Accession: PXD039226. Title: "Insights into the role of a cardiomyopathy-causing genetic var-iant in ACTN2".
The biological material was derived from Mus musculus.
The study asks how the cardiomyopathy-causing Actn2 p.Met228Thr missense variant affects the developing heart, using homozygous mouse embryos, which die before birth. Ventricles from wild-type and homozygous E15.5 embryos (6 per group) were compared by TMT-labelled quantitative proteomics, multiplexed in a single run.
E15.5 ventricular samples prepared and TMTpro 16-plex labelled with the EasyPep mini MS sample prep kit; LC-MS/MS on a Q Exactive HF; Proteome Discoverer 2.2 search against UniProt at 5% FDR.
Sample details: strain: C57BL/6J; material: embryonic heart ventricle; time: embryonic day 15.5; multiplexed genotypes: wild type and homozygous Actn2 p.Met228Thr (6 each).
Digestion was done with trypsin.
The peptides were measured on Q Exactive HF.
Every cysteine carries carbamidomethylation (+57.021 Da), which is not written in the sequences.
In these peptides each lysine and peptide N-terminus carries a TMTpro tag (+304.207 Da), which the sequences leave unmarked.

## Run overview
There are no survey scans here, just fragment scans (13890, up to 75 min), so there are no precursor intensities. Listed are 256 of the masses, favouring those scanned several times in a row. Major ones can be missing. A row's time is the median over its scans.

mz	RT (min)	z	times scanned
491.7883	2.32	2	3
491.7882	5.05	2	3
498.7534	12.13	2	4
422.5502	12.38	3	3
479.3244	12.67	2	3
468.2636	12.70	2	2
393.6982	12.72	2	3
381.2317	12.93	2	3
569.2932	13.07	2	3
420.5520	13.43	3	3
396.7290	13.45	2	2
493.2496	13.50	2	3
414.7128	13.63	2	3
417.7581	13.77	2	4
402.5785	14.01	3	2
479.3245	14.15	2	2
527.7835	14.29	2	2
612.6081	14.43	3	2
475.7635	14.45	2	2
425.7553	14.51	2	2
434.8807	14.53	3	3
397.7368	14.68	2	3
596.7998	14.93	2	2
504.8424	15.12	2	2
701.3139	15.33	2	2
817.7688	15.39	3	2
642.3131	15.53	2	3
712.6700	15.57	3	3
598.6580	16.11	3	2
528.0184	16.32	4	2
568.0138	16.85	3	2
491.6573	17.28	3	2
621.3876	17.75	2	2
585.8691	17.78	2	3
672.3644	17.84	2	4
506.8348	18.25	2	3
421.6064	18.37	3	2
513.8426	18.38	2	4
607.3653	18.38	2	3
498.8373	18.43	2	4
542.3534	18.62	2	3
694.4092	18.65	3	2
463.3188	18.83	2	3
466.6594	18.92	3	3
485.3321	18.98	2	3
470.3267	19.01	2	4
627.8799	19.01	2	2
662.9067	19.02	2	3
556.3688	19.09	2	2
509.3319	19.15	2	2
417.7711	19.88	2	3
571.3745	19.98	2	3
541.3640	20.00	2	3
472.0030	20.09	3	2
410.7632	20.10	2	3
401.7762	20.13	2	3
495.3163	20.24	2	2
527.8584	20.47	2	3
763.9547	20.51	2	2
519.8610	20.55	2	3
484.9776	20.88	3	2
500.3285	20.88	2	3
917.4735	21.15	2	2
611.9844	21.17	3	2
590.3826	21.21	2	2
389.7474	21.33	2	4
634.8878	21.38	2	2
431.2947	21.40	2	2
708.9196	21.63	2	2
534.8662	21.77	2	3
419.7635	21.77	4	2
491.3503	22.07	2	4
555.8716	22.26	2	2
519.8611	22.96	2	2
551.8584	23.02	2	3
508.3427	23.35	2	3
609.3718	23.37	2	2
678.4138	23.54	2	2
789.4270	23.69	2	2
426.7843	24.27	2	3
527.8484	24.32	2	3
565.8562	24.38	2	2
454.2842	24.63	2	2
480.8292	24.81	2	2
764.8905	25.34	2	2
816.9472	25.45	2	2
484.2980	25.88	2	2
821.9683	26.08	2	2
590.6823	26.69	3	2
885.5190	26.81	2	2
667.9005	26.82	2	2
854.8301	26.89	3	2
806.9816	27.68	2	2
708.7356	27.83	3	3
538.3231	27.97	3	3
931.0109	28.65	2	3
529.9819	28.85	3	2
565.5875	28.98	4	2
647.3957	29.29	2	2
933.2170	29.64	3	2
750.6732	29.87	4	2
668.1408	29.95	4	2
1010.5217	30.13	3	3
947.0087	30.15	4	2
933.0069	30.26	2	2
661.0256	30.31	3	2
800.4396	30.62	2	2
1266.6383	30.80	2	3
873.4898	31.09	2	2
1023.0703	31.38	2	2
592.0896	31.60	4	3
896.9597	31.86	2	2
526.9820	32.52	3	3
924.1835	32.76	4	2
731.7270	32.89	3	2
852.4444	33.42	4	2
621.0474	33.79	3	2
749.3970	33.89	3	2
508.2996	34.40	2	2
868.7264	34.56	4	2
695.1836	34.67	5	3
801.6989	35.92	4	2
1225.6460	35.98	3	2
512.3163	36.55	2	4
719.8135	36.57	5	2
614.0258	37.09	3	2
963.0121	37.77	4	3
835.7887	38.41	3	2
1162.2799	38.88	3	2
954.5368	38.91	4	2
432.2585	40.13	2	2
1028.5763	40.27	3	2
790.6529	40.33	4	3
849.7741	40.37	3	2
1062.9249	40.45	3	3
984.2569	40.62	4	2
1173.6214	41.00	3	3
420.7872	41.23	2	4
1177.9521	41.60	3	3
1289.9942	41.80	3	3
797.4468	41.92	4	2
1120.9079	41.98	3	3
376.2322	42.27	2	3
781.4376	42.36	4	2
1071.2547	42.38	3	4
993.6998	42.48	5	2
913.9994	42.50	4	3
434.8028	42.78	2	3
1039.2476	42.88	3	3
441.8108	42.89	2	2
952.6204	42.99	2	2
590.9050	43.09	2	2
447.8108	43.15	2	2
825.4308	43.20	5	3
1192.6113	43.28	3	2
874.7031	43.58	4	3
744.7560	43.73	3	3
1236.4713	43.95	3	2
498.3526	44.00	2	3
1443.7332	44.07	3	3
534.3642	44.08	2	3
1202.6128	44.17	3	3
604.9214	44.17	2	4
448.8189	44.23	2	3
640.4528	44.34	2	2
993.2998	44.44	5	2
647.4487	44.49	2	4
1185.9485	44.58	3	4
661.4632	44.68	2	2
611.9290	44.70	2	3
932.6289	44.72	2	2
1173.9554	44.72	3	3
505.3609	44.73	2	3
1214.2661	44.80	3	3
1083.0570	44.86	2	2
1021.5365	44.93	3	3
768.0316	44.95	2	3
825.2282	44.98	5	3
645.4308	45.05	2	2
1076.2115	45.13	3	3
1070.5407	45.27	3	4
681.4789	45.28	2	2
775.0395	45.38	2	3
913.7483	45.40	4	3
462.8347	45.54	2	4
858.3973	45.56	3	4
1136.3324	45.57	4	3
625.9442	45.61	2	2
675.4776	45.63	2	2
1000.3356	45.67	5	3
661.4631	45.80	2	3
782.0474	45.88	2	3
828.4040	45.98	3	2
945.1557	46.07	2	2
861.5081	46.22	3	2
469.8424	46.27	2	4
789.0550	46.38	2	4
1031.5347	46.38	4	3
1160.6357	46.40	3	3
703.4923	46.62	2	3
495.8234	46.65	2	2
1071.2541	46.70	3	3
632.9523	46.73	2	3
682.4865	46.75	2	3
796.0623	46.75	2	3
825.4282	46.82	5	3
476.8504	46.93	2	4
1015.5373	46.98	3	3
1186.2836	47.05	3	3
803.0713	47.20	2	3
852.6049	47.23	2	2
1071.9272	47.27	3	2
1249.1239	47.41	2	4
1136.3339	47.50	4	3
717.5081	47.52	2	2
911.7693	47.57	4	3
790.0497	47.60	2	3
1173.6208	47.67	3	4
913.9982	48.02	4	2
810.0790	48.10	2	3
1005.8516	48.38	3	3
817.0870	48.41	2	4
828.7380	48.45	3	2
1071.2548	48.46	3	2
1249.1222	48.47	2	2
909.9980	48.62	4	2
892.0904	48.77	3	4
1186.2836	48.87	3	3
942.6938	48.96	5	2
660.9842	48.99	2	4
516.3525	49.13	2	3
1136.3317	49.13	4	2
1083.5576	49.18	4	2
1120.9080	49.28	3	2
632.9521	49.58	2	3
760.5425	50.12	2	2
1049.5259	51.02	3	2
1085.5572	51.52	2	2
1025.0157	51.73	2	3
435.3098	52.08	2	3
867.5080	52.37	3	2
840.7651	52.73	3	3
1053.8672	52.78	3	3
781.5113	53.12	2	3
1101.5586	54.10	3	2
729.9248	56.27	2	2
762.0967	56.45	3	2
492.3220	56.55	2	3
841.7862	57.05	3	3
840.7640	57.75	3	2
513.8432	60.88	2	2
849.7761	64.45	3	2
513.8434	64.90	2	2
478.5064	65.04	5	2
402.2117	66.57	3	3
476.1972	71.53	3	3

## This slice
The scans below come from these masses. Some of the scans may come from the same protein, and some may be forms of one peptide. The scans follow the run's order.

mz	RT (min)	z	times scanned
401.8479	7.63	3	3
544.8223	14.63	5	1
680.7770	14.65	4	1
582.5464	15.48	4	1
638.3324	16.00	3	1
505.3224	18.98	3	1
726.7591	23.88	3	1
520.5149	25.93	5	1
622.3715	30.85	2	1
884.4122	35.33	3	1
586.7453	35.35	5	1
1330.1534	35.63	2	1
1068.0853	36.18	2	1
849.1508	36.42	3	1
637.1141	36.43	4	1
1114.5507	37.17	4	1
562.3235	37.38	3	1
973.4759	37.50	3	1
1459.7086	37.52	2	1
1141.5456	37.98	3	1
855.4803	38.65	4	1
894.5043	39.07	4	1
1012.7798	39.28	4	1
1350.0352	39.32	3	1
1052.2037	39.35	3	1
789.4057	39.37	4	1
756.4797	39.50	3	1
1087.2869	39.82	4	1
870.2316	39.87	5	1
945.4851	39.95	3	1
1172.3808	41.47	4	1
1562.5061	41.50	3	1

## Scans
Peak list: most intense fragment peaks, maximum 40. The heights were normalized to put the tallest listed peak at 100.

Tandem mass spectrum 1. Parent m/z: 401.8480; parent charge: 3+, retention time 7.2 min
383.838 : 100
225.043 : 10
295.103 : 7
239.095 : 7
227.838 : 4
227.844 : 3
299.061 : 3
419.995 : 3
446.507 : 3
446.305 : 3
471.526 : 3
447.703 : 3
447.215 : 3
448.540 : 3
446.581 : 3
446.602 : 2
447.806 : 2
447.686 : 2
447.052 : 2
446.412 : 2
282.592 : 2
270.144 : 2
Best candidate: not identified

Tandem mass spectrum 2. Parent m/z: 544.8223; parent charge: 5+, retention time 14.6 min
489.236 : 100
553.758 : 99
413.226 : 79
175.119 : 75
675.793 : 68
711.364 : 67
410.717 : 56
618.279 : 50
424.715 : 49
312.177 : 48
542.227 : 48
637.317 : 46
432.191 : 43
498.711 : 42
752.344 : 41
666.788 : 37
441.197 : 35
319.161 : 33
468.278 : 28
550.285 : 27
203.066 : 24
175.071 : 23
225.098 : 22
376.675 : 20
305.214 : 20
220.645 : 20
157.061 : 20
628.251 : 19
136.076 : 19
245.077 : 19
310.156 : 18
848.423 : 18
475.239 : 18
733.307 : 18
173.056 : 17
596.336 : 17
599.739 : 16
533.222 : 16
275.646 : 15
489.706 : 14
Best candidate: YQDHEEEDDGDSDEDSHTHR, probability 99%
Source protein: Histidine rich calcium binding protein (Hrc, G5E8J6)
Peaks accounted for: 136.076 = Y immonium, 173.056 = int. DG, 175.071 = int. DS-CO, 175.119 = y1, 203.066 = int. DS, 225.098 = int. SH, 245.077 = int. ED, 275.646 = y4^2, 305.214 = intact tag, 310.156 = y5-H2O^2, 312.177 = y2, 319.161 = y5^2, 376.675 = y6^2, 413.226 = y3, 424.715 = b4^2, 432.191 = y7-H2O^2, 441.197 = y7^2, 468.278 = b1, 489.236 = b5^2, 489.706 = y8-H2O^2, 498.711 = y8^2, 533.222 = y9-H2O^2, 542.227 = y9^2, 550.285 = y4, 553.758 = b6^2, 596.336 = b2, 599.739 = y10^2, 618.279 = b7^2, 628.251 = y11^2, 637.317 = y5, 666.788 = b8-H2O^2, 675.793 = b8^2, 711.364 = b3, 733.307 = b9^2, 752.344 = y6, 848.423 = b4

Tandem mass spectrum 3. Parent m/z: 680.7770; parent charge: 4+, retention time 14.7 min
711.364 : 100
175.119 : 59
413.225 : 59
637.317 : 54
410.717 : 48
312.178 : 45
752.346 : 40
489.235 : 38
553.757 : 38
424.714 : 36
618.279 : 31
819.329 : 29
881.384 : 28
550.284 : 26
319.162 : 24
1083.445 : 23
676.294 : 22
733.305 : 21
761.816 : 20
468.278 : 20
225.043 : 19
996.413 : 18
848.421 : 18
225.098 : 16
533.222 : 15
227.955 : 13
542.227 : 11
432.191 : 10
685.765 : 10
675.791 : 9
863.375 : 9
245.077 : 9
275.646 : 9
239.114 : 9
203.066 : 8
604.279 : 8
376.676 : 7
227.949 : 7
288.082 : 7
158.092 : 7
The same neutral mass as scan 2, at another charge and at about the same time. The peaks in common include that scan's y3, y4, y4^2, y5, y5^2, y6, y6^2 and y9^2.
Best candidate: YQDHEEEDDGDSDEDSHTHR, probability 99%
Source protein: Histidine rich calcium binding protein (Hrc, G5E8J6)
Peaks accounted for: 158.092 = y1-NH3, 175.119 = y1, 203.066 = int. DS, 225.098 = int. SH, 239.114 = int. HT, 245.077 = int. ED, 275.646 = y4^2, 288.082 = int. DDG, 312.178 = y2, 319.162 = y5^2, 376.676 = y6^2, 413.225 = y3, 424.714 = b4^2, 432.191 = y7-H2O^2, 468.278 = b1, 489.235 = b5^2, 533.222 = y9-H2O^2, 542.227 = y9^2, 550.284 = y4, 553.757 = b6^2, 618.279 = b7^2, 637.317 = y5, 675.791 = b8^2, 685.765 = y12^2, 711.364 = b3, 733.305 = b9^2, 752.346 = y6, 761.816 = b10^2, 819.329 = b11^2, 848.421 = b4, 863.375 = y7-H2O, 881.384 = y7, 996.413 = y8, 1083.445 = y9

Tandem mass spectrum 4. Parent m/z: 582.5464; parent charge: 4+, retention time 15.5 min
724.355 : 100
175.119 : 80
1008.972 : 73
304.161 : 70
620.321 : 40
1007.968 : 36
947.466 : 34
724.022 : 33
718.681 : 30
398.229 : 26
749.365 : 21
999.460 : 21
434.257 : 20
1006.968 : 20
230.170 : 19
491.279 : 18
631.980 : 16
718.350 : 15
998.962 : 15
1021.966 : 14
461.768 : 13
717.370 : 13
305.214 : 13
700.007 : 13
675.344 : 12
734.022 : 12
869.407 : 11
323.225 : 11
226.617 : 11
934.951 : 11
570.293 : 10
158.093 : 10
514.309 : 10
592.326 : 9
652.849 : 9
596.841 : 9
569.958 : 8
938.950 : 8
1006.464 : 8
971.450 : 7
Best candidate: EGEEQEENRGKEER, probability 99%
Source protein: DNA (cytosine-5)-methyltransferase 3A (Dnmt3a, O88508)
Peaks accounted for: 158.093 = y1-NH3, 175.119 = y1, 304.161 = y2, 305.214 = intact tag, 398.229 = y7^3, 434.257 = b1, 461.768 = y5^2, 491.279 = b2, 569.958 = y11^3, 570.293 = y11^3 M+1, 592.326 = a3, 596.841 = y7^2, 620.321 = b3, 631.980 = y13^3, 652.849 = y8-NH3^2, 675.344 = b12^3, 717.370 = y9-NH3^2, 749.365 = b4, 938.950 = y13-NH3^2, 947.466 = y13^2, 1006.464 = b6

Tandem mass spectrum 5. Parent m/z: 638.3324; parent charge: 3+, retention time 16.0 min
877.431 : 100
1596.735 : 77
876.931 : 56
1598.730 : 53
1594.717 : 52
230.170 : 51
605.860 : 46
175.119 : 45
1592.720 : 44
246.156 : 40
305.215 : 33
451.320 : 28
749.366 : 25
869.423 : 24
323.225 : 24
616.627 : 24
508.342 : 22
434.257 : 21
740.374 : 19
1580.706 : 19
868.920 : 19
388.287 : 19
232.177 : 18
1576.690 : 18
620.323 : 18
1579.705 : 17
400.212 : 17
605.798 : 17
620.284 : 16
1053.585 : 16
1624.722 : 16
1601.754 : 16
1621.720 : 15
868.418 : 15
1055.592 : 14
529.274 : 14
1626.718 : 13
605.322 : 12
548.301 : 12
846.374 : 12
Compared with scan 4, the neutral mass is about 414.18 Da lighter. Shared peaks include that scan's b1, b3 and b4. Shifted by that mass, divided by the ion's charge: that scan's y13^2 to 740.374 (y10^2 here).
Best candidate: EGEEQEENRGK, probability 99%
Source protein: DNA (cytosine-5)-methyltransferase 3A (Dnmt3a, O88508)
Peaks accounted for: 305.215 = intact tag, 434.257 = b1, 451.320 = y1, 508.342 = y2, 620.323 = b3, 740.374 = y10^2, 749.366 = b4, 877.431 = b5

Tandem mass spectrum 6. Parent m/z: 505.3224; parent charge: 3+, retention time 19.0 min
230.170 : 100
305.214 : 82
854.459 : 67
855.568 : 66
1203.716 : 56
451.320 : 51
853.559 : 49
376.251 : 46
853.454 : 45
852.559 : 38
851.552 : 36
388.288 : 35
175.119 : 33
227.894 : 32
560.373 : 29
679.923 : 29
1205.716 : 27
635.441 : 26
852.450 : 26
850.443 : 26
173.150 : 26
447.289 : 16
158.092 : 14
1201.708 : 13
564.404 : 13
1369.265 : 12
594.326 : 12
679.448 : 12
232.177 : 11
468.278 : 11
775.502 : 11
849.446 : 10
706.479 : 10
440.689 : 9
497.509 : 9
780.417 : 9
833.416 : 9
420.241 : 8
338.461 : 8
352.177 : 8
Best candidate: unidentified

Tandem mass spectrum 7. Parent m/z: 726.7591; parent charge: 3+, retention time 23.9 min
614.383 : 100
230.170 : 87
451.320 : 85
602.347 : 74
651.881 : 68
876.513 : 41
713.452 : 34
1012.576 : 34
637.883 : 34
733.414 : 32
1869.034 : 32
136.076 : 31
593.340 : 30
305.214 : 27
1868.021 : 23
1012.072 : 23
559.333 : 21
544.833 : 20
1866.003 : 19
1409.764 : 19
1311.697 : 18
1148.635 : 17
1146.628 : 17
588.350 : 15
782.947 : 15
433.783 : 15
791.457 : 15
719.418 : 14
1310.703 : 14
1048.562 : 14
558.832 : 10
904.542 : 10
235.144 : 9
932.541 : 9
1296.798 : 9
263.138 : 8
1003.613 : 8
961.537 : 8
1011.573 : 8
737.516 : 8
Best candidate: KESYSVYVYK, probability 99%
Source protein: Histone H2B type 1-C/E/G (H2bc4, Q6ZWY9) (or a close relative)
Peaks accounted for: 136.076 = Y immonium, 235.144 = int. VY-CO, 263.138 = int. VY, 305.214 = intact tag, 433.783 = b2^2, 451.320 = y1, 558.832 = b4^2, 593.340 = b5-H2O^2, 602.347 = b5^2, 614.383 = y2, 651.881 = b6^2, 713.452 = y3, 733.414 = b7^2, 737.516 = b1, 782.947 = b8^2, 876.513 = y4

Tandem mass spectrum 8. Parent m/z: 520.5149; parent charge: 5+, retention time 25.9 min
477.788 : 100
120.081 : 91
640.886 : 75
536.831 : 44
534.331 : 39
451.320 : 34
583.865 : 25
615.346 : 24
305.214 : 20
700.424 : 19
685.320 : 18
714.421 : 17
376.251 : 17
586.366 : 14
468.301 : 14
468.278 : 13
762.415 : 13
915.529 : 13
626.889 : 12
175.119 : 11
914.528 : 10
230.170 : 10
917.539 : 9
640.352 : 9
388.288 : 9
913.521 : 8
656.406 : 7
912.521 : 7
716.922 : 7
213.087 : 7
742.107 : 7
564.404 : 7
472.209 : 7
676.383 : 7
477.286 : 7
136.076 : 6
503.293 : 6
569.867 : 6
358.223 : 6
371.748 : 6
Best candidate: APIRPDIVNFVHTNLRK, probability 98%
Source protein: Large ribosomal subunit protein uL4 (Rpl4, Q9D8E6)
Peaks accounted for: 120.081 = F immonium, 213.087 = int. PD, 305.214 = intact tag, 358.223 = y6^3, 371.748 = b4^2, 376.251 = b1, 451.320 = y1, 468.301 = y5^2, 477.788 = b6^2, 534.331 = b7^2, 536.831 = y6^2, 583.865 = b8^2, 586.366 = y7^2, 640.886 = b9^2, 714.421 = b10^2, 716.922 = y9^2

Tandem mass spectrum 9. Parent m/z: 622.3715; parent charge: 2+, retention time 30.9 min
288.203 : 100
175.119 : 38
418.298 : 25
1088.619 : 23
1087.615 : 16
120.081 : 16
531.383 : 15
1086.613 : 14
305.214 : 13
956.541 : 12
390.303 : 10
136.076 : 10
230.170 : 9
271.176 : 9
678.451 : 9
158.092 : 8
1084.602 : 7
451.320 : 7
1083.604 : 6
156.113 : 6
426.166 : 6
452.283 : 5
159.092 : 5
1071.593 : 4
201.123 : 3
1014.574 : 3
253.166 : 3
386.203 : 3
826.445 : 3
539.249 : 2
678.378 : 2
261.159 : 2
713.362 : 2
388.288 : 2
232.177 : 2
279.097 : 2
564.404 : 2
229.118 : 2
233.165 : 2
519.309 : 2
Best candidate: LIFYDLR, probability 95%
Source protein: Lysine--tRNA ligase (Kars1, Q99MN1) (or a close relative)
Peaks accounted for: 120.081 = F immonium, 136.076 = Y immonium, 158.092 = y1-NH3, 175.119 = y1, 201.123 = int. DL-CO, 229.118 = int. DL, 233.165 = int. IF-CO, 261.159 = int. IF, 271.176 = y2-NH3, 279.097 = int. YD, 288.203 = y2, 305.214 = intact tag, 386.203 = y3-NH3, 390.303 = a1, 418.298 = b1, 426.166 = int. FYD, 531.383 = b2, 539.249 = int. IFYD, 678.451 = b3, 713.362 = y5, 826.445 = y6, 956.541 = b5

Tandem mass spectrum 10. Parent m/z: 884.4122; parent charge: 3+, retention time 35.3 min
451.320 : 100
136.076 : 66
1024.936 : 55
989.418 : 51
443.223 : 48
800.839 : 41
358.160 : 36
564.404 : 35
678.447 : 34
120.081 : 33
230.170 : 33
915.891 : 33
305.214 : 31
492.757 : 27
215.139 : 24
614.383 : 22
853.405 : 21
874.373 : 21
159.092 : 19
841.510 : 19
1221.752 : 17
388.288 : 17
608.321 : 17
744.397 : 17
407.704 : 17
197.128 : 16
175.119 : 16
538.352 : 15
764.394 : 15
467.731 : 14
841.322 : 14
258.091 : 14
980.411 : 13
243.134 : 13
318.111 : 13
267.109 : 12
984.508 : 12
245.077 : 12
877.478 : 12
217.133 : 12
Best candidate: TSDMGGYATCHDFTEAVITALS, probability 90%
Source protein: Isocitrate dehydrogenase [NAD] subunit, mitochondrial (Idh3b, A0A668KL51)
Peaks accounted for: 120.081 = F immonium, 136.076 = Y immonium, 305.214 = intact tag, 608.321 = b3, 800.839 = b12^2, 853.405 = b6, 874.373 = b13^2, 915.891 = b14-H2O^2, 980.411 = b15-H2O^2, 989.418 = b15^2, 1024.936 = b16^2

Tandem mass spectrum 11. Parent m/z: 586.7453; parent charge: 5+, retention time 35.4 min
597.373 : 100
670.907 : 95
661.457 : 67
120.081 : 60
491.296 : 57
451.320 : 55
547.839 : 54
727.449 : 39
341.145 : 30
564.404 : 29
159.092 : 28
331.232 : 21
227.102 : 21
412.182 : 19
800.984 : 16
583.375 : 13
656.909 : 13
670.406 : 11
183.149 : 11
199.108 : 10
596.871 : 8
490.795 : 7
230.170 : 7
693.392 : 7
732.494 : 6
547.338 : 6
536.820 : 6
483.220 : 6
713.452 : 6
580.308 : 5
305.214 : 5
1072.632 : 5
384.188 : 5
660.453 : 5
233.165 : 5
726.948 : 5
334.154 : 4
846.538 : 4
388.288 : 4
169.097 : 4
Best candidate: KEDLVFIFWAPENAPLK, probability 99%
Source protein: Cofilin-1 (Cfl1, P18760)
Peaks accounted for: 120.081 = F immonium, 159.092 = W immonium, 169.097 = int. AP, 199.108 = int. PE-CO, 227.102 = int. PE, 305.214 = intact tag, 331.232 = y3^2, 334.154 = int. FW, 341.145 = int. PEN, 412.182 = int. APEN, 451.320 = y1, 491.296 = b3^2, 536.820 = y7^2, 547.839 = b4^2, 564.404 = y2, 597.373 = b5^2, 661.457 = y3, 670.907 = b6^2, 727.449 = b7^2, 732.494 = y4, 800.984 = b8^2, 846.538 = y5, 1072.632 = y7

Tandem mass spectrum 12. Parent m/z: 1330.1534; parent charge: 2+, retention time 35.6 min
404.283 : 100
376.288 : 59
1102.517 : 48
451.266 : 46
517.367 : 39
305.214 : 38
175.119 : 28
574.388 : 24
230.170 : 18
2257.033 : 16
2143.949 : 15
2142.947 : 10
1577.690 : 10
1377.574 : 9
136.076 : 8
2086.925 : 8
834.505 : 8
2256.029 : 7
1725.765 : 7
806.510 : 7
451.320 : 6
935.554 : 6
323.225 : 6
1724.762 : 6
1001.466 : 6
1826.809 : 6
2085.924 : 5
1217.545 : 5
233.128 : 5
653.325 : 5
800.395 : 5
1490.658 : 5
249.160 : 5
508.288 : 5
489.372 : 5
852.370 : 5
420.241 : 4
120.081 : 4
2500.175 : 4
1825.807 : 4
Best candidate: VLGPYTFSICDTSNFSDYIR, probability 99%
Source protein: Ubiquitin-like modifier-activating enzyme 1 (Uba1, Q02053)
Peaks accounted for: 120.081 = F immonium, 136.076 = Y immonium, 175.119 = y1, 305.214 = intact tag, 376.288 = a1, 404.283 = b1, 451.266 = y3, 489.372 = a2, 517.367 = b2, 574.388 = b3, 653.325 = y5, 800.395 = y6, 806.510 = a5, 834.505 = b5, 935.554 = b6, 1001.466 = y8, 1102.517 = y9, 1217.545 = y10, 1377.574 = y11, 1490.658 = y12, 1577.690 = y13, 1724.762 = y14, 1725.765 = y14 M+1, 1825.807 = y15, 1826.809 = y15 M+1, 2085.924 = y17, 2086.925 = y17 M+1, 2142.947 = y18, 2143.949 = y18 M+1, 2256.029 = y19, 2257.033 = y19 M+1

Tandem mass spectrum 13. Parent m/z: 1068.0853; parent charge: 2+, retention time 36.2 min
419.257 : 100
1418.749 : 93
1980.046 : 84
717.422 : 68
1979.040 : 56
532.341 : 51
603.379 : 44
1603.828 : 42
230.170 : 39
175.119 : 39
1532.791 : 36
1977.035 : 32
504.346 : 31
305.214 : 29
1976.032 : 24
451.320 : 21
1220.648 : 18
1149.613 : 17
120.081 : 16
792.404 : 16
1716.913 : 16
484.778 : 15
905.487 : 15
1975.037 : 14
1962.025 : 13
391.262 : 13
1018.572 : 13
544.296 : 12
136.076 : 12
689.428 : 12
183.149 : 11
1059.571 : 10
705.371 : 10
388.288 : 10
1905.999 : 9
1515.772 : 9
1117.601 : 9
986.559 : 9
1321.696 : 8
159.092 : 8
Best candidate: NIANPTAMLLSATNMLR, probability 99%
Source protein: Isocitrate dehydrogenase [NAD] subunit, mitochondrial (Idh3b, A0A668KL51)
Peaks accounted for: 175.119 = y1, 305.214 = intact tag, 391.262 = a1, 419.257 = b1, 504.346 = a2, 532.341 = b2, 603.379 = b3, 689.428 = a4, 705.371 = y6, 717.422 = b4, 792.404 = y7, 905.487 = y8, 986.559 = b7, 1018.572 = y9, 1059.571 = p-NH3^2, 1117.601 = b8, 1149.613 = y10, 1220.648 = y11, 1321.696 = y12, 1418.749 = y13, 1515.772 = y14-NH3, 1532.791 = y14, 1603.828 = y15, 1716.913 = b14

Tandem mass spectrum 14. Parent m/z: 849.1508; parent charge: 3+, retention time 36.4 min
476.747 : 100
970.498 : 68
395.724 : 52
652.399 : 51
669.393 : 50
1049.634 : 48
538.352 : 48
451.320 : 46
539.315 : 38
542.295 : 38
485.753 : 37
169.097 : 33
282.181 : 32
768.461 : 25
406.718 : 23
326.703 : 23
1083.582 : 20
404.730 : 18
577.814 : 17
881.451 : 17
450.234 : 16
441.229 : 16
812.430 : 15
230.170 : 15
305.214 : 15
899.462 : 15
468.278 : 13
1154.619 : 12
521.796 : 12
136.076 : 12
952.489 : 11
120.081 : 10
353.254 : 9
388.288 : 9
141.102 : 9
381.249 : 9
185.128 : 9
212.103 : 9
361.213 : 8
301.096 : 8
Best candidate: YAICSALAASALPALVMSK, probability 99%
Source protein: Large ribosomal subunit protein uL4 (Rpl4, Q9D8E6)
Peaks accounted for: 136.076 = Y immonium, 141.102 = int. PA-CO, 169.097 = int. PA, 185.128 = int. AI, 282.181 = int. ALP, 305.214 = intact tag, 381.249 = int. PALV, 451.320 = y1, 468.278 = b1, 538.352 = y2, 539.315 = b2, 652.399 = b3, 669.393 = y3, 768.461 = y4, 812.430 = b4, 881.451 = b5-H2O, 899.462 = b5, 952.489 = b6-H2O, 970.498 = b6, 1049.634 = y7, 1083.582 = b7, 1154.619 = b8

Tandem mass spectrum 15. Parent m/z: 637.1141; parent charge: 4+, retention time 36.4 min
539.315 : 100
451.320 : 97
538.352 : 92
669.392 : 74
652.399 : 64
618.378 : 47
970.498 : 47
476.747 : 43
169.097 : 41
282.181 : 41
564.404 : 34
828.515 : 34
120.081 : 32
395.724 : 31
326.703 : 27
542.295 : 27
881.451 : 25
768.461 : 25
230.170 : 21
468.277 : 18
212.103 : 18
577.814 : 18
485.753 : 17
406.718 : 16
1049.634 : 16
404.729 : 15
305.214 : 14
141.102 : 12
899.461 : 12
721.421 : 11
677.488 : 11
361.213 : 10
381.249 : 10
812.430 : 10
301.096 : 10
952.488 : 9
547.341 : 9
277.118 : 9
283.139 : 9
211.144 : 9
Same neutral mass as scan 14, at another charge and at about the same time. Recurring here: that scan's b4, b5, b6, y1, y2, y3, y4 and y7.
Best candidate: YAICSALAASALPALVMSK, probability 99%
Source protein: Large ribosomal subunit protein uL4 (Rpl4, Q9D8E6)
Peaks accounted for: 141.102 = int. PA-CO, 169.097 = int. PA, 211.144 = int. LP, 282.181 = int. ALP, 305.214 = intact tag, 381.249 = int. PALV, 451.320 = y1, 468.277 = b1, 538.352 = y2, 539.315 = b2, 652.399 = b3, 669.392 = y3, 768.461 = y4, 812.430 = b4, 881.451 = b5-H2O, 899.461 = b5, 952.488 = b6-H2O, 970.498 = b6, 1049.634 = y7

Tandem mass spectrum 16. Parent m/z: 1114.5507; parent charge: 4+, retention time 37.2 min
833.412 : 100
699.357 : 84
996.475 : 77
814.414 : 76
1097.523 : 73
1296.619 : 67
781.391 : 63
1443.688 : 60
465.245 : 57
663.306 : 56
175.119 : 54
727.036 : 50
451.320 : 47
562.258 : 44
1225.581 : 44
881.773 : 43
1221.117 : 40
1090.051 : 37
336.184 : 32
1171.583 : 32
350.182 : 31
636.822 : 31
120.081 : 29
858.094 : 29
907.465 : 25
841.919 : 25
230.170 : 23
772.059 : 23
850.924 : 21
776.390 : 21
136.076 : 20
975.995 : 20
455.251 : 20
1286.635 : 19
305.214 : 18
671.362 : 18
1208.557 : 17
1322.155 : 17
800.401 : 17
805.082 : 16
Best candidate: CPHPLTFDVNNTLHLDYVMAAANLFAQTYGLTGSQDR, probability 99%
Source protein: Ubiquitin-like modifier-activating enzyme 1 (Uba1, Q02053)
Peaks accounted for: 120.081 = F immonium, 136.076 = Y immonium, 175.119 = y1, 305.214 = intact tag, 350.182 = b3^2, 455.251 = b5^2, 465.245 = b1, 562.258 = y5, 636.822 = b8^2, 663.306 = y6, 671.362 = a3, 699.357 = b3, 727.036 = b16^3, 776.390 = y7, 781.391 = b17^3, 800.401 = b11^2, 814.414 = b18^3, 833.412 = y8, 841.919 = b12-H2O^2, 850.924 = b12^2, 858.094 = b19^3, 881.773 = b20^3, 907.465 = b13^2, 975.995 = b14^2, 996.475 = y9, 1090.051 = b16^2, 1097.523 = y10, 1171.583 = b17^2, 1208.557 = y11-NH3, 1221.117 = b18^2, 1225.581 = y11, 1286.635 = b19^2, 1296.619 = y12, 1322.155 = b20^2, 1443.688 = y13

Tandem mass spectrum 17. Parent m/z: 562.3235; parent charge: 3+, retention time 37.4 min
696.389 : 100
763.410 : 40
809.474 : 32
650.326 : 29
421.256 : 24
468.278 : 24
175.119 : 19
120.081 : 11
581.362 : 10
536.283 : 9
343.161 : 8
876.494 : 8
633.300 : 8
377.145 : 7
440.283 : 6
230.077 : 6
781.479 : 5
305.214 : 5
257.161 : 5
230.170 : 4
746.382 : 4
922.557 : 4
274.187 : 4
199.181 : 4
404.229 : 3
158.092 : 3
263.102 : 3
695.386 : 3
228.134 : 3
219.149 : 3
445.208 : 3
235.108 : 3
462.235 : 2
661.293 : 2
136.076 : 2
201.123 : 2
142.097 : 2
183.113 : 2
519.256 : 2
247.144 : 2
Best candidate: YLDLILNDFVR, probability 99%
Source protein: Lysine--tRNA ligase (Kars1, Q99MN1)
Peaks accounted for: 120.081 = F immonium, 136.076 = Y immonium, 158.092 = y1-NH3, 175.119 = y1, 219.149 = int. FV-CO, 228.134 = int. LN, 230.077 = int. ND, 235.108 = int. DF-CO, 247.144 = int. FV, 257.161 = y2-NH3, 263.102 = int. DF, 274.187 = y2, 305.214 = intact tag, 343.161 = int. LND, 377.145 = int. NDF, 404.229 = y3-NH3, 421.256 = y3, 440.283 = a1, 468.278 = b1, 519.256 = y4-NH3, 536.283 = y4, 581.362 = b2, 633.300 = y5-NH3, 650.326 = y5, 696.389 = b3, 746.382 = y6-NH3, 763.410 = y6, 781.479 = a4, 809.474 = b4, 876.494 = y7, 922.557 = b5

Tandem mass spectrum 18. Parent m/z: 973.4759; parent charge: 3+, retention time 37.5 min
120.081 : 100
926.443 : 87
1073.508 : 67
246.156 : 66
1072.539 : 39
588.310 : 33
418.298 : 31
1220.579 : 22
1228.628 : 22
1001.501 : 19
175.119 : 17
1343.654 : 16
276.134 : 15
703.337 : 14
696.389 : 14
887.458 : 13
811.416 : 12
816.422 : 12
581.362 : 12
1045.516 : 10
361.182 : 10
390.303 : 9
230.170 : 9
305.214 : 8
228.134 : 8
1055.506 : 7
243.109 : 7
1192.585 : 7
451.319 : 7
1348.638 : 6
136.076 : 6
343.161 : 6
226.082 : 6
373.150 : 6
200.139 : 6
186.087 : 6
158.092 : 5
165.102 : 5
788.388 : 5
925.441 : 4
Best candidate: IYDDDFFQNLDGVANALDNIDAR, probability 99%
Source protein: Ubiquitin-like modifier-activating enzyme 1 (Uba1, Q02053)
Peaks accounted for: 120.081 = F immonium, 136.076 = Y immonium, 158.092 = y1-NH3, 175.119 = y1, 186.087 = int. AN, 200.139 = int. NL-CO, 228.134 = int. NL, 243.109 = int. QN, 246.156 = y2, 276.134 = int. FQ, 305.214 = intact tag, 343.161 = int. NLD, 361.182 = y3, 390.303 = a1, 418.298 = b1, 581.362 = b2, 588.310 = y5, 696.389 = b3, 703.337 = y6, 811.416 = b4, 816.422 = y7, 887.458 = y8, 926.443 = b5, 1001.501 = y9, 1045.516 = a6, 1055.506 = b6-H2O, 1072.539 = y10, 1073.508 = b6, 1192.585 = a7, 1220.579 = b7, 1228.628 = y12, 1343.654 = y13, 1348.638 = b8

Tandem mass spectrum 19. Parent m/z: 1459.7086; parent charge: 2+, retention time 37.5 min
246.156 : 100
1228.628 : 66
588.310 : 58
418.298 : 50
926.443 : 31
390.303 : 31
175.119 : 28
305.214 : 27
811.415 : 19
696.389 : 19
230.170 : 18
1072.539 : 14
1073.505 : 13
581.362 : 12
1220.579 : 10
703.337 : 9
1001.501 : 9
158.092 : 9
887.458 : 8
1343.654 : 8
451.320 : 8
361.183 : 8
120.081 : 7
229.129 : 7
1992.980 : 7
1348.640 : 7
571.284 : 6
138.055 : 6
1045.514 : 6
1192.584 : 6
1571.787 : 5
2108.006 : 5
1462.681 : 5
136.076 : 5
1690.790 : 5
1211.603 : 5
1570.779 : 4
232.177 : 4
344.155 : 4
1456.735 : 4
Same neutral mass as scan 18, in a different charge state and at about the same time. Recurring here: scan 18's y3, y5, y6, y8, y9, y10, y12 and y13.
Best candidate: IYDDDFFQNLDGVANALDNIDAR, probability 99%
Source protein: Ubiquitin-like modifier-activating enzyme 1 (Uba1, Q02053)
Peaks accounted for: 120.081 = F immonium, 136.076 = Y immonium, 158.092 = y1-NH3, 175.119 = y1, 229.129 = y2-NH3, 246.156 = y2, 305.214 = intact tag, 344.155 = y3-NH3, 361.183 = y3, 390.303 = a1, 418.298 = b1, 571.284 = y5-NH3, 581.362 = b2, 588.310 = y5, 696.389 = b3, 703.337 = y6, 811.415 = b4, 887.458 = y8, 926.443 = b5, 1001.501 = y9, 1045.514 = a6, 1072.539 = y10, 1073.505 = b6, 1192.584 = a7, 1211.603 = y12-NH3, 1220.579 = b7, 1228.628 = y12, 1343.654 = y13, 1348.640 = b8, 1456.735 = y14, 1462.681 = b9, 1570.779 = y15, 1571.787 = y15 M+1, 1690.790 = b11, 1992.980 = y18, 2108.006 = y19

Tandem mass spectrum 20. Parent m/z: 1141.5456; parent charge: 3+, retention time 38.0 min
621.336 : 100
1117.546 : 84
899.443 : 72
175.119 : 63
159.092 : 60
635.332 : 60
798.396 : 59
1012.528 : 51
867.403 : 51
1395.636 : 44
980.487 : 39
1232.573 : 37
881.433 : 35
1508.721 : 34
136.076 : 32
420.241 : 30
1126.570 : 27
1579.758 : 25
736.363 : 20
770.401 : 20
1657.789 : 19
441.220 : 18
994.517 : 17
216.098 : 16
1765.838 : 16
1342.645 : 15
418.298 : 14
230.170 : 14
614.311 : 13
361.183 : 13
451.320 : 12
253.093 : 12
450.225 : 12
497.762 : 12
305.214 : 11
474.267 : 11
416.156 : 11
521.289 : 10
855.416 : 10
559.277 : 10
Best candidate: DTNYTLNTDSLDWALYDHLMDFLADR, probability 99%
Source protein: Complement component 1 Q subcomponent-binding protein, mitochondrial (C1qbp, O35658)
Peaks accounted for: 136.076 = Y immonium, 159.092 = W immonium, 175.119 = y1, 216.098 = int. TN, 253.093 = int. DH, 305.214 = intact tag, 361.183 = y3, 416.156 = int. YDH, 420.241 = b1, 474.267 = y4, 521.289 = b2, 559.277 = y9^2, 621.336 = y5, 635.332 = b3, 736.363 = y6, 770.401 = a4, 798.396 = b4, 867.403 = y7, 881.433 = b5-H2O, 899.443 = b5, 980.487 = y8, 994.517 = b6-H2O, 1012.528 = b6, 1117.546 = y9, 1126.570 = b7, 1232.573 = y10, 1342.645 = b9, 1395.636 = y11, 1508.721 = y12, 1579.758 = y13, 1657.789 = b12, 1765.838 = y14

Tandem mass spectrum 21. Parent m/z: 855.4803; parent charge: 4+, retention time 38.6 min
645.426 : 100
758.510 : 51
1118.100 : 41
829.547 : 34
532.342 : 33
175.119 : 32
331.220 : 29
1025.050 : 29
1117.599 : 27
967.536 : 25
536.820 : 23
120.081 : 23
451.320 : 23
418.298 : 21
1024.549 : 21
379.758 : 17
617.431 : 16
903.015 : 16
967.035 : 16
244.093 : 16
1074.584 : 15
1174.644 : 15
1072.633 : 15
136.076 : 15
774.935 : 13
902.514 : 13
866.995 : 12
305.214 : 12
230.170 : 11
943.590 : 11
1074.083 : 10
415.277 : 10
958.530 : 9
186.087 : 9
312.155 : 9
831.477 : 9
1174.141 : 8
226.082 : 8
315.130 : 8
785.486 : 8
Best candidate: IGGILANELSVDEAALHAAVIAINEAIDRR, probability 99%
Source protein: Ras GTPase-activating-like protein IQGAP1 (Iqgap1, Q9JKF1)
Peaks accounted for: 175.119 = y1, 186.087 = int. AN, 226.082 = int. NE-H2O, 244.093 = int. NE, 305.214 = intact tag, 315.130 = int. ANE, 331.220 = y2, 418.298 = b1, 532.342 = b3, 617.431 = a4, 645.426 = b4, 758.510 = b5, 774.935 = y14^2, 829.547 = b6, 831.477 = y15^2, 866.995 = y16^2, 902.514 = y17^2, 903.015 = y17^2 M+1, 943.590 = b7, 958.530 = y18-NH3^2, 967.035 = y18^2, 967.536 = y18^2 M+1, 1024.549 = y19^2, 1025.050 = y19^2 M+1, 1072.633 = b8, 1074.083 = y20^2, 1074.584 = y20^2 M+1, 1117.599 = y21^2, 1118.100 = y21^2 M+1, 1174.141 = y22^2, 1174.644 = y22^2 M+1

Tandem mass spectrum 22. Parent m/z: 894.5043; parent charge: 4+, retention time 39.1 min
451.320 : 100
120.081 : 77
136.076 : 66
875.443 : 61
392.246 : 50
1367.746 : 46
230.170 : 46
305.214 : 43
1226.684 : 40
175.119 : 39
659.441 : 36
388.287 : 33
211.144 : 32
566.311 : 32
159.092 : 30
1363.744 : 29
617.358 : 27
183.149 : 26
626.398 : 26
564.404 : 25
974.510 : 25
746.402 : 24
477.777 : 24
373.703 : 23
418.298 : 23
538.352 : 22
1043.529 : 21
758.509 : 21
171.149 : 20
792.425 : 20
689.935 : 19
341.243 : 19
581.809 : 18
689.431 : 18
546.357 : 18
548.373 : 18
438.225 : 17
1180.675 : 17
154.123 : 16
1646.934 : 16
Best candidate: SPQEEVLQPLINLYGLLHGLQAVVVQQER, probability 90%
Source protein: Rho guanine nucleotide exchange factor 2 (Arhgef2, Q60875)
Peaks accounted for: 136.076 = Y immonium, 175.119 = y1, 305.214 = intact tag, 392.246 = b1, 617.358 = b3, 746.402 = b4, 875.443 = b5, 974.510 = b6, 1180.675 = y21^2, 1226.684 = y11, 1363.744 = y12, 1646.934 = y15

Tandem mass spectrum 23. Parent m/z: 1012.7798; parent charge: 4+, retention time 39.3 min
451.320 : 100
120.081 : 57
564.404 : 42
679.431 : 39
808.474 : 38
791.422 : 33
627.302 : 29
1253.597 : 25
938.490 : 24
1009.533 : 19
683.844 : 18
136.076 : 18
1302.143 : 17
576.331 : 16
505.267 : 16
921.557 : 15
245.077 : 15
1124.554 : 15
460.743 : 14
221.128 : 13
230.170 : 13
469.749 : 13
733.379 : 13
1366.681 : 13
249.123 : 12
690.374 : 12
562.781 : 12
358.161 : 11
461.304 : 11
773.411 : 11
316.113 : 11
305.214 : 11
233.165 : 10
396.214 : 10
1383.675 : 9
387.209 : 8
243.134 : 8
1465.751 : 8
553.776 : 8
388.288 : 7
Best candidate: GVDNTFADELVELSTALEHQEYITFLEDLK, probability 99%
Source protein: Complement component 1 Q subcomponent-binding protein, mitochondrial (C1qbp, O35658)
Peaks accounted for: 120.081 = F immonium, 136.076 = Y immonium, 221.128 = int. TF-CO, 243.134 = int. EL, 245.077 = int. DE, 249.123 = int. TF, 305.214 = intact tag, 316.113 = int. ADE, 358.161 = int. DEL, 451.320 = y1, 461.304 = b2, 564.404 = y2, 576.331 = b3, 679.431 = y3, 690.374 = b4, 773.411 = b5-H2O, 791.422 = b5, 808.474 = y4, 921.557 = y5, 938.490 = b6, 1009.533 = b7, 1124.554 = b8, 1253.597 = b9, 1302.143 = b21^2, 1366.681 = b10, 1383.675 = b22^2, 1465.751 = b11

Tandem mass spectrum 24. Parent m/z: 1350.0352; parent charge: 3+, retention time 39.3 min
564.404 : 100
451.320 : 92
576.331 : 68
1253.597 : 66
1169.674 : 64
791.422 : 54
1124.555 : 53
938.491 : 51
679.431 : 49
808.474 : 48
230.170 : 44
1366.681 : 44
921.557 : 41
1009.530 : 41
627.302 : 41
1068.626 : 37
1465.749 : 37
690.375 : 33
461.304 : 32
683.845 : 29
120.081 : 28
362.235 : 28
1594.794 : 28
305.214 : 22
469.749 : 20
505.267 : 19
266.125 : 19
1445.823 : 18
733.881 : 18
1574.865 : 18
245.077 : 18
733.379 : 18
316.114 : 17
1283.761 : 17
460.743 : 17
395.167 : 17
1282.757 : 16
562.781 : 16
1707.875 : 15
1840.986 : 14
The same neutral mass as scan 23, in a different charge state and at about the same time. The peaks in common include scan 23's b9, b10, b11, y1, y2, y3, y4 and y5.
Best candidate: GVDNTFADELVELSTALEHQEYITFLEDLK, probability 99%
Source protein: Complement component 1 Q subcomponent-binding protein, mitochondrial (C1qbp, O35658)
Peaks accounted for: 120.081 = F immonium, 245.077 = int. DE, 266.125 = int. HQ, 305.214 = intact tag, 316.114 = int. ADE, 362.235 = b1, 395.167 = int. EHQ, 451.320 = y1, 461.304 = b2, 564.404 = y2, 576.331 = b3, 679.431 = y3, 690.375 = b4, 791.422 = b5, 808.474 = y4, 921.557 = y5, 938.491 = b6, 1009.530 = b7, 1068.626 = y6, 1124.555 = b8, 1169.674 = y7, 1253.597 = b9, 1282.757 = y8, 1283.761 = y8 M+1, 1366.681 = b10, 1445.823 = y9, 1465.749 = b11, 1574.865 = y10, 1594.794 = b12, 1707.875 = b13

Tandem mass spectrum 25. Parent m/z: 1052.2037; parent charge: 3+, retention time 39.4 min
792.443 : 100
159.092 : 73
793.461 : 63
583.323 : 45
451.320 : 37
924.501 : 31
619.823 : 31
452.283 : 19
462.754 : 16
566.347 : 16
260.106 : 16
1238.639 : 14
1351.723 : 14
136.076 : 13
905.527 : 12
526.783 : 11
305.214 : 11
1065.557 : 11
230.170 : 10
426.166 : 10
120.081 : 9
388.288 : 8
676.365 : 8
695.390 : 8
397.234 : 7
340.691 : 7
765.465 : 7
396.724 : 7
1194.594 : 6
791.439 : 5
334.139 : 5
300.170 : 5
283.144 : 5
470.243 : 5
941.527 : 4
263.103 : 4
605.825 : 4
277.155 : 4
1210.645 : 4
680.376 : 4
Best candidate: FMPIMQWLYFDALECLPEDK, probability 99%
Source protein: Ubiquitin-like modifier-activating enzyme 1 (Uba1, Q02053)
Peaks accounted for: 120.081 = F immonium, 136.076 = Y immonium, 159.092 = W immonium, 260.106 = int. MQ, 263.103 = int. FD, 277.155 = int. LY, 300.170 = int. WL, 305.214 = intact tag, 334.139 = int. FDA, 396.724 = y4^2, 426.166 = int. YFD, 451.320 = y1, 452.283 = b1, 470.243 = int. PIMQ, 566.347 = y2, 583.323 = b2, 680.376 = b3, 695.390 = y3, 765.465 = a4, 792.443 = y4, 793.461 = b4, 905.527 = y5, 924.501 = b5, 1065.557 = y6, 1194.594 = y7, 1210.645 = a7, 1238.639 = b7, 1351.723 = b8

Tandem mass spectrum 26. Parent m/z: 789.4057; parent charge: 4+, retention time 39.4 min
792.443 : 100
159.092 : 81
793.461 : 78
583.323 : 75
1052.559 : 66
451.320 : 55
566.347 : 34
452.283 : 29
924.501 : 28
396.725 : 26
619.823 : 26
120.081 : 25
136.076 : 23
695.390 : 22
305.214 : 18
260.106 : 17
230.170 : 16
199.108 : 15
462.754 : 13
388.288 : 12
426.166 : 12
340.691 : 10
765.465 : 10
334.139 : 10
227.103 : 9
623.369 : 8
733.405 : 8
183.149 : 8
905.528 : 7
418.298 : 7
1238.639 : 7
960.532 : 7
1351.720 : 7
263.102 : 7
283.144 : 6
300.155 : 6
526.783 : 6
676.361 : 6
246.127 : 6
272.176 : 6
Same neutral mass as scan 25, at another charge and at about the same time. Recurring here: that scan's b7, b8, y1, y2, y3, y4, y4^2 and y5.
Best candidate: FMPIMQWLYFDALECLPEDK, probability 99%
Source protein: Ubiquitin-like modifier-activating enzyme 1 (Uba1, Q02053)
Peaks accounted for: 120.081 = F immonium, 136.076 = Y immonium, 159.092 = W immonium, 199.108 = int. PE-CO, 227.103 = int. PE, 260.106 = int. MQ, 263.102 = int. FD, 300.155 = int. DAL, 305.214 = intact tag, 334.139 = int. FDA, 396.725 = y4^2, 426.166 = int. YFD, 451.320 = y1, 452.283 = b1, 566.347 = y2, 583.323 = b2, 695.390 = y3, 765.465 = a4, 792.443 = y4, 793.461 = b4, 905.528 = y5, 924.501 = b5, 1052.559 = b6, 1238.639 = b7, 1351.720 = b8

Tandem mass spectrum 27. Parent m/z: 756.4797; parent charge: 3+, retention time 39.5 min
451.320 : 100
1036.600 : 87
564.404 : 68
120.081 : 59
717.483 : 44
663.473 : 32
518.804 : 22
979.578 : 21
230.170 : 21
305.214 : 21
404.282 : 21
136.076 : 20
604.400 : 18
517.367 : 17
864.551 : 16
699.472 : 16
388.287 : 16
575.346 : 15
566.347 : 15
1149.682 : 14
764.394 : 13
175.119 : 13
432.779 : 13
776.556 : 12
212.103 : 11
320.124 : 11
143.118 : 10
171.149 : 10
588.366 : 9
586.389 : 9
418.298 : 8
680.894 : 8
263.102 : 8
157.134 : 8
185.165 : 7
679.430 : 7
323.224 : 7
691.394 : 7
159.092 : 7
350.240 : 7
Best candidate: VLSLFDGIATGLLVLK, probability 99%
Source protein: DNA (cytosine-5)-methyltransferase 3A (Dnmt3a, O88508)
Peaks accounted for: 120.081 = F immonium, 263.102 = int. FD, 305.214 = intact tag, 320.124 = int. FDG, 404.282 = b1, 451.320 = y1, 517.367 = b2, 564.404 = y2, 586.389 = b3-H2O, 604.400 = b3, 663.473 = y3, 699.472 = b4-H2O, 717.483 = b4, 776.556 = y4, 864.551 = b5, 979.578 = b6, 1036.600 = b7, 1149.682 = b8

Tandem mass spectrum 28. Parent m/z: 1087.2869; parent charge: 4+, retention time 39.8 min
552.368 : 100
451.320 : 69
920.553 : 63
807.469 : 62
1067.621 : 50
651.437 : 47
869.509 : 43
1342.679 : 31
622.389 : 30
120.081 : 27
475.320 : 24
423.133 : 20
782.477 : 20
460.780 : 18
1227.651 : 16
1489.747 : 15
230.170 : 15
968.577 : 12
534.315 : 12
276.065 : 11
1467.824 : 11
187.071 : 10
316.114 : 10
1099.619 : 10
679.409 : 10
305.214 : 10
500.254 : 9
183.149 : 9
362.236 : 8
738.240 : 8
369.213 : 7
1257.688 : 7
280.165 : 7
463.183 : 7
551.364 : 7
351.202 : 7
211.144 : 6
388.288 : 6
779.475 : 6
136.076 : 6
Best candidate: GLFGQLFCDFGEEMVLTDSNGEQPLSAMVSMVTK, probability 99%
Source protein: Ubiquitin-like modifier-activating enzyme 1 (Uba1, Q02053)
Peaks accounted for: 120.081 = F immonium, 183.149 = int. PL-CO, 187.071 = int. GE, 211.144 = int. PL, 276.065 = int. CD, 305.214 = intact tag, 316.114 = int. GEE, 362.236 = b1, 369.213 = int. PLSA, 423.133 = int. FCD, 451.320 = y1, 463.183 = int. FGEE, 475.320 = b2, 500.254 = int. PLSAM, 552.368 = y2, 622.389 = b3, 651.437 = y3, 679.409 = b4, 779.475 = a5, 782.477 = y4, 807.469 = b5, 869.509 = y5, 920.553 = b6, 968.577 = y6, 1067.621 = b7, 1099.619 = y7, 1227.651 = b8, 1257.688 = y9, 1342.679 = b9, 1467.824 = y11, 1489.747 = b10

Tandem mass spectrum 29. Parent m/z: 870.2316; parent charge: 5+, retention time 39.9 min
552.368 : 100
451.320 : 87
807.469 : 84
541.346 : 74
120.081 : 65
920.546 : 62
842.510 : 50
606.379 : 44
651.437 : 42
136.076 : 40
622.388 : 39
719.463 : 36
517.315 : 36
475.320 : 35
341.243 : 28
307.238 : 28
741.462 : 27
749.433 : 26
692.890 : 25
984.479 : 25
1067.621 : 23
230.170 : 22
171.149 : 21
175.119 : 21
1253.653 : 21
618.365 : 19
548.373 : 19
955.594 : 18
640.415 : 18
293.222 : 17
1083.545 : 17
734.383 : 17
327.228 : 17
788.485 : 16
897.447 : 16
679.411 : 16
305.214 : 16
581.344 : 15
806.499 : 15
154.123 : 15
Best candidate: GLFGQLFCDFGEEMVLTDSNGEQPLSAMVSMVTK selected as M+1, probability 60%; or GLFGQLFCDFGEEMVLTDSN[Deamidated]GEQPLSAMVSMVTK, probability 30%
The 1 Da shift has two readings: isotope or deamidation.
Source protein: Ubiquitin-like modifier-activating enzyme 1 (Uba1, Q02053)
Peaks accounted for (first sequence): 120.081 = F immonium, 305.214 = intact tag, 451.320 = y1, 475.320 = b2, 552.368 = y2, 622.388 = b3, 651.437 = y3, 679.411 = b4, 807.469 = b5, 920.546 = b6, 1067.621 = b7

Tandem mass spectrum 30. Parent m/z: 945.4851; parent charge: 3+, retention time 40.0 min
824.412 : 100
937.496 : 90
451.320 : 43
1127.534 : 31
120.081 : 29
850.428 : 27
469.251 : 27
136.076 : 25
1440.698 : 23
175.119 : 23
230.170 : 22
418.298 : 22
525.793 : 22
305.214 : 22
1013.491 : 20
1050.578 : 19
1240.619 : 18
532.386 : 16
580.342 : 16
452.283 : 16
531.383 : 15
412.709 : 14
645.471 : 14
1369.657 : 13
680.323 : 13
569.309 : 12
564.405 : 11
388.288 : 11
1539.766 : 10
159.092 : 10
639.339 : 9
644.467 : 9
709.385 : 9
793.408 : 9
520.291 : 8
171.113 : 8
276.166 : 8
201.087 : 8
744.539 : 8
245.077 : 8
Best candidate: FQEDLISSAVAELNYGLCLMTR, probability 99%
Source protein: Transcriptional regulator QRICH1 (Qrich1, Q3UA37)
Peaks accounted for: 120.081 = F immonium, 136.076 = Y immonium, 171.113 = int. AV, 175.119 = y1, 201.087 = int. AE, 245.077 = int. ED, 276.166 = y2, 305.214 = intact tag, 452.283 = b1, 520.291 = y4, 580.342 = b2, 680.323 = y5, 709.385 = b3, 793.408 = y6, 824.412 = b4, 850.428 = y7, 937.496 = b5, 1013.491 = y8, 1050.578 = b6, 1127.534 = y9, 1240.619 = y10, 1369.657 = y11, 1440.698 = y12, 1539.766 = y13

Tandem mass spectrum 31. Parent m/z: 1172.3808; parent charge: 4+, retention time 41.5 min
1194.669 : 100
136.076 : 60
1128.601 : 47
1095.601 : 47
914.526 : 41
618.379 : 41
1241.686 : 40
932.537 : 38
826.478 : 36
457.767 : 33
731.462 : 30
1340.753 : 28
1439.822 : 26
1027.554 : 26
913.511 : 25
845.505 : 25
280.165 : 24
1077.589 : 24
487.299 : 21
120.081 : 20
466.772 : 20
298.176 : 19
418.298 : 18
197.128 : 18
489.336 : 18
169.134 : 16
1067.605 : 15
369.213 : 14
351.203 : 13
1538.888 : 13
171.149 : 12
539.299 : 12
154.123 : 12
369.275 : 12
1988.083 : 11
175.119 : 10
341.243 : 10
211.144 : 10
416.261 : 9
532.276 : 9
Best candidate: LAELNSYVPVTAYTGPLVEDFLSSFQVVVLTNSPLEAQLR selected as M+2, probability 98%
Source protein: Ubiquitin-like modifier-activating enzyme 1 (Uba1, Q02053)
Peaks accounted for: 120.081 = F immonium, 136.076 = Y immonium, 169.134 = int. VP-CO, 175.119 = y1, 197.128 = int. VP, 211.144 = int. PL, 280.165 = int. PVT-H2O, 298.176 = int. PVT, 369.213 = int. PVTA, 416.261 = y3, 418.298 = b1, 487.299 = y4, 489.336 = b2, 532.276 = int. PVTAY, 618.379 = b3, 731.462 = b4, 826.478 = y7, 845.505 = b5, 913.511 = y8, 914.526 = b6-H2O, 932.537 = b6, 1027.554 = y9, 1067.605 = a7, 1077.589 = b7-H2O, 1095.601 = b7, 1128.601 = y10, 1194.669 = b8, 1241.686 = y11, 1340.753 = y12, 1439.822 = y13, 1538.888 = y14, 1988.083 = y18

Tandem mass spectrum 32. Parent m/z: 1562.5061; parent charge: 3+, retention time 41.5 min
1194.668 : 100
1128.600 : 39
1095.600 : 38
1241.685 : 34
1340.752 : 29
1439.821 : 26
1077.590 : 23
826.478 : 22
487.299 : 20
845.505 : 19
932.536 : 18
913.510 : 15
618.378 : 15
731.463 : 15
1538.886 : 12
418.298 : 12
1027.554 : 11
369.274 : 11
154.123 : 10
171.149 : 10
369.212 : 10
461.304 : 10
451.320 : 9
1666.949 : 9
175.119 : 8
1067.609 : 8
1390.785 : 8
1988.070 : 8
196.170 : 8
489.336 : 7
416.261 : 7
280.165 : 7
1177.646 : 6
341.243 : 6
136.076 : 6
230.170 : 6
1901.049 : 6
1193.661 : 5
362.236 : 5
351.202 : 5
Best candidate: LAELNSYVPVTAYTGPLVEDFLSSFQVVVLTNSPLEAQLR selected as M+1, probability 99%
Source protein: Ubiquitin-like modifier-activating enzyme 1 (Uba1, Q02053)
Peaks accounted for: 136.076 = Y immonium, 175.119 = y1, 369.212 = int. PVTA, 416.261 = y3, 418.298 = b1, 487.299 = y4, 489.336 = b2, 618.378 = b3, 731.463 = b4, 826.478 = y7, 845.505 = b5, 913.510 = y8, 932.536 = b6, 1027.554 = y9, 1067.609 = a7, 1077.590 = b7-H2O, 1095.600 = b7, 1128.600 = y10, 1177.646 = b8-NH3, 1194.668 = b8, 1241.685 = y11, 1340.752 = y12, 1390.785 = b10, 1439.821 = y13, 1538.886 = y14, 1666.949 = y15, 1901.049 = y17, 1988.070 = y18

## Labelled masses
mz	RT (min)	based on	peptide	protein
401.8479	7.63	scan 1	unlabelled	-
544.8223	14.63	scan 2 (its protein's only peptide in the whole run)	YQDHEEEDDGDSDEDSHTHR	Hrc (rests on one peptide)
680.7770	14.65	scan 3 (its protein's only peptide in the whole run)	YQDHEEEDDGDSDEDSHTHR	Hrc (rests on one peptide)
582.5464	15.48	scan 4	EGEEQEENRGKEER	Dnmt3a
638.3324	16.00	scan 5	EGEEQEENRGK	Dnmt3a
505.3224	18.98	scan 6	unlabelled	-
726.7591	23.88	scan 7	KESYSVYVYK	H2bc4 (or a close relative)
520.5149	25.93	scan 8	APIRPDIVNFVHTNLRK	Rpl4
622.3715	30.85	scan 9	LIFYDLR	Kars1 (or a close relative)
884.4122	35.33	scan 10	TSDMGGYATCHDFTEAVITALS	Idh3b
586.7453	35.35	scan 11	KEDLVFIFWAPENAPLK	Cfl1
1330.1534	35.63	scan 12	VLGPYTFSICDTSNFSDYIR	Uba1
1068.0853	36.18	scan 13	NIANPTAMLLSATNMLR	Idh3b
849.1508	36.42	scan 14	YAICSALAASALPALVMSK	Rpl4
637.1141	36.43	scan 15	YAICSALAASALPALVMSK	Rpl4
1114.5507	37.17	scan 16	CPHPLTFDVNNTLHLDYVMAAANLFAQTYGLTGSQDR	Uba1
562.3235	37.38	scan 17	YLDLILNDFVR	Kars1
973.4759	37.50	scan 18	IYDDDFFQNLDGVANALDNIDAR	Uba1
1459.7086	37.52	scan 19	IYDDDFFQNLDGVANALDNIDAR	Uba1
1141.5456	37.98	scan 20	DTNYTLNTDSLDWALYDHLMDFLADR	C1qbp
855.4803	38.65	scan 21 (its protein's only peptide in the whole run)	IGGILANELSVDEAALHAAVIAINEAIDRR	Iqgap1 (rests on one peptide)
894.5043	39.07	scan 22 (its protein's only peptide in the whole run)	SPQEEVLQPLINLYGLLHGLQAVVVQQER	Arhgef2 (rests on one peptide)
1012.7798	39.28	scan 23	GVDNTFADELVELSTALEHQEYITFLEDLK	C1qbp
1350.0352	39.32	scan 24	GVDNTFADELVELSTALEHQEYITFLEDLK	C1qbp
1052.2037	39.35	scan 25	FMPIMQWLYFDALECLPEDK	Uba1
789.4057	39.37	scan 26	FMPIMQWLYFDALECLPEDK	Uba1
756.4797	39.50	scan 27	VLSLFDGIATGLLVLK	Dnmt3a
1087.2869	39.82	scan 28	GLFGQLFCDFGEEMVLTDSNGEQPLSAMVSMVTK	Uba1
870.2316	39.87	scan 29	GLFGQLFCDFGEEMVLTDSNGEQPLSAMVSMVTK selected as M+1 (uncertain)	Uba1
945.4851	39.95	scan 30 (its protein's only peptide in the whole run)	FQEDLISSAVAELNYGLCLMTR	Qrich1 (rests on one peptide)
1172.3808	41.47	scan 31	LAELNSYVPVTAYTGPLVEDFLSSFQVVVLTNSPLEAQLR selected as M+2	Uba1
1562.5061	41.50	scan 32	LAELNSYVPVTAYTGPLVEDFLSSFQVVVLTNSPLEAQLR selected as M+1	Uba1

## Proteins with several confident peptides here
- Scans 4, 5 and 27: 3 peptides of DNA (cytosine-5)-methyltransferase 3A (Dnmt3a, O88508). These scans cover residues 22-35 and 632-647 of its 908 residues.
- Scans 8, 14 and 15: 2 peptides of Large ribosomal subunit protein uL4 (Rpl4, Q9D8E6). These scans cover residues 30-46 and 122-140 of its 419 residues.
- Scans 9 and 17: 2 peptides of Lysine--tRNA ligase (Kars1, Q99MN1). These scans cover residues 140-146 and 229-239 of its 595 residues. 1 of the peptides could also come from a close relative.
- Scans 10 and 13: 2 peptides of Isocitrate dehydrogenase [NAD] subunit, mitochondrial (Idh3b, A0A668KL51). These scans cover residues 317-333 and 359-380 of its 380 residues.
- Scans 12, 16, 18, 19, 25, 26, 28, 29, 31 and 32: 6 peptides of Ubiquitin-like modifier-activating enzyme 1 (Uba1, Q02053). These scans cover residues 135-174, 193-226, 269-288, 417-436, 559-581 and 748-784 of its 1058 residues.
- Scans 20, 23 and 24: 2 peptides of Complement component 1 Q subcomponent-binding protein, mitochondrial (C1qbp, O35658). These scans cover residues 217-272 of its 278 residues.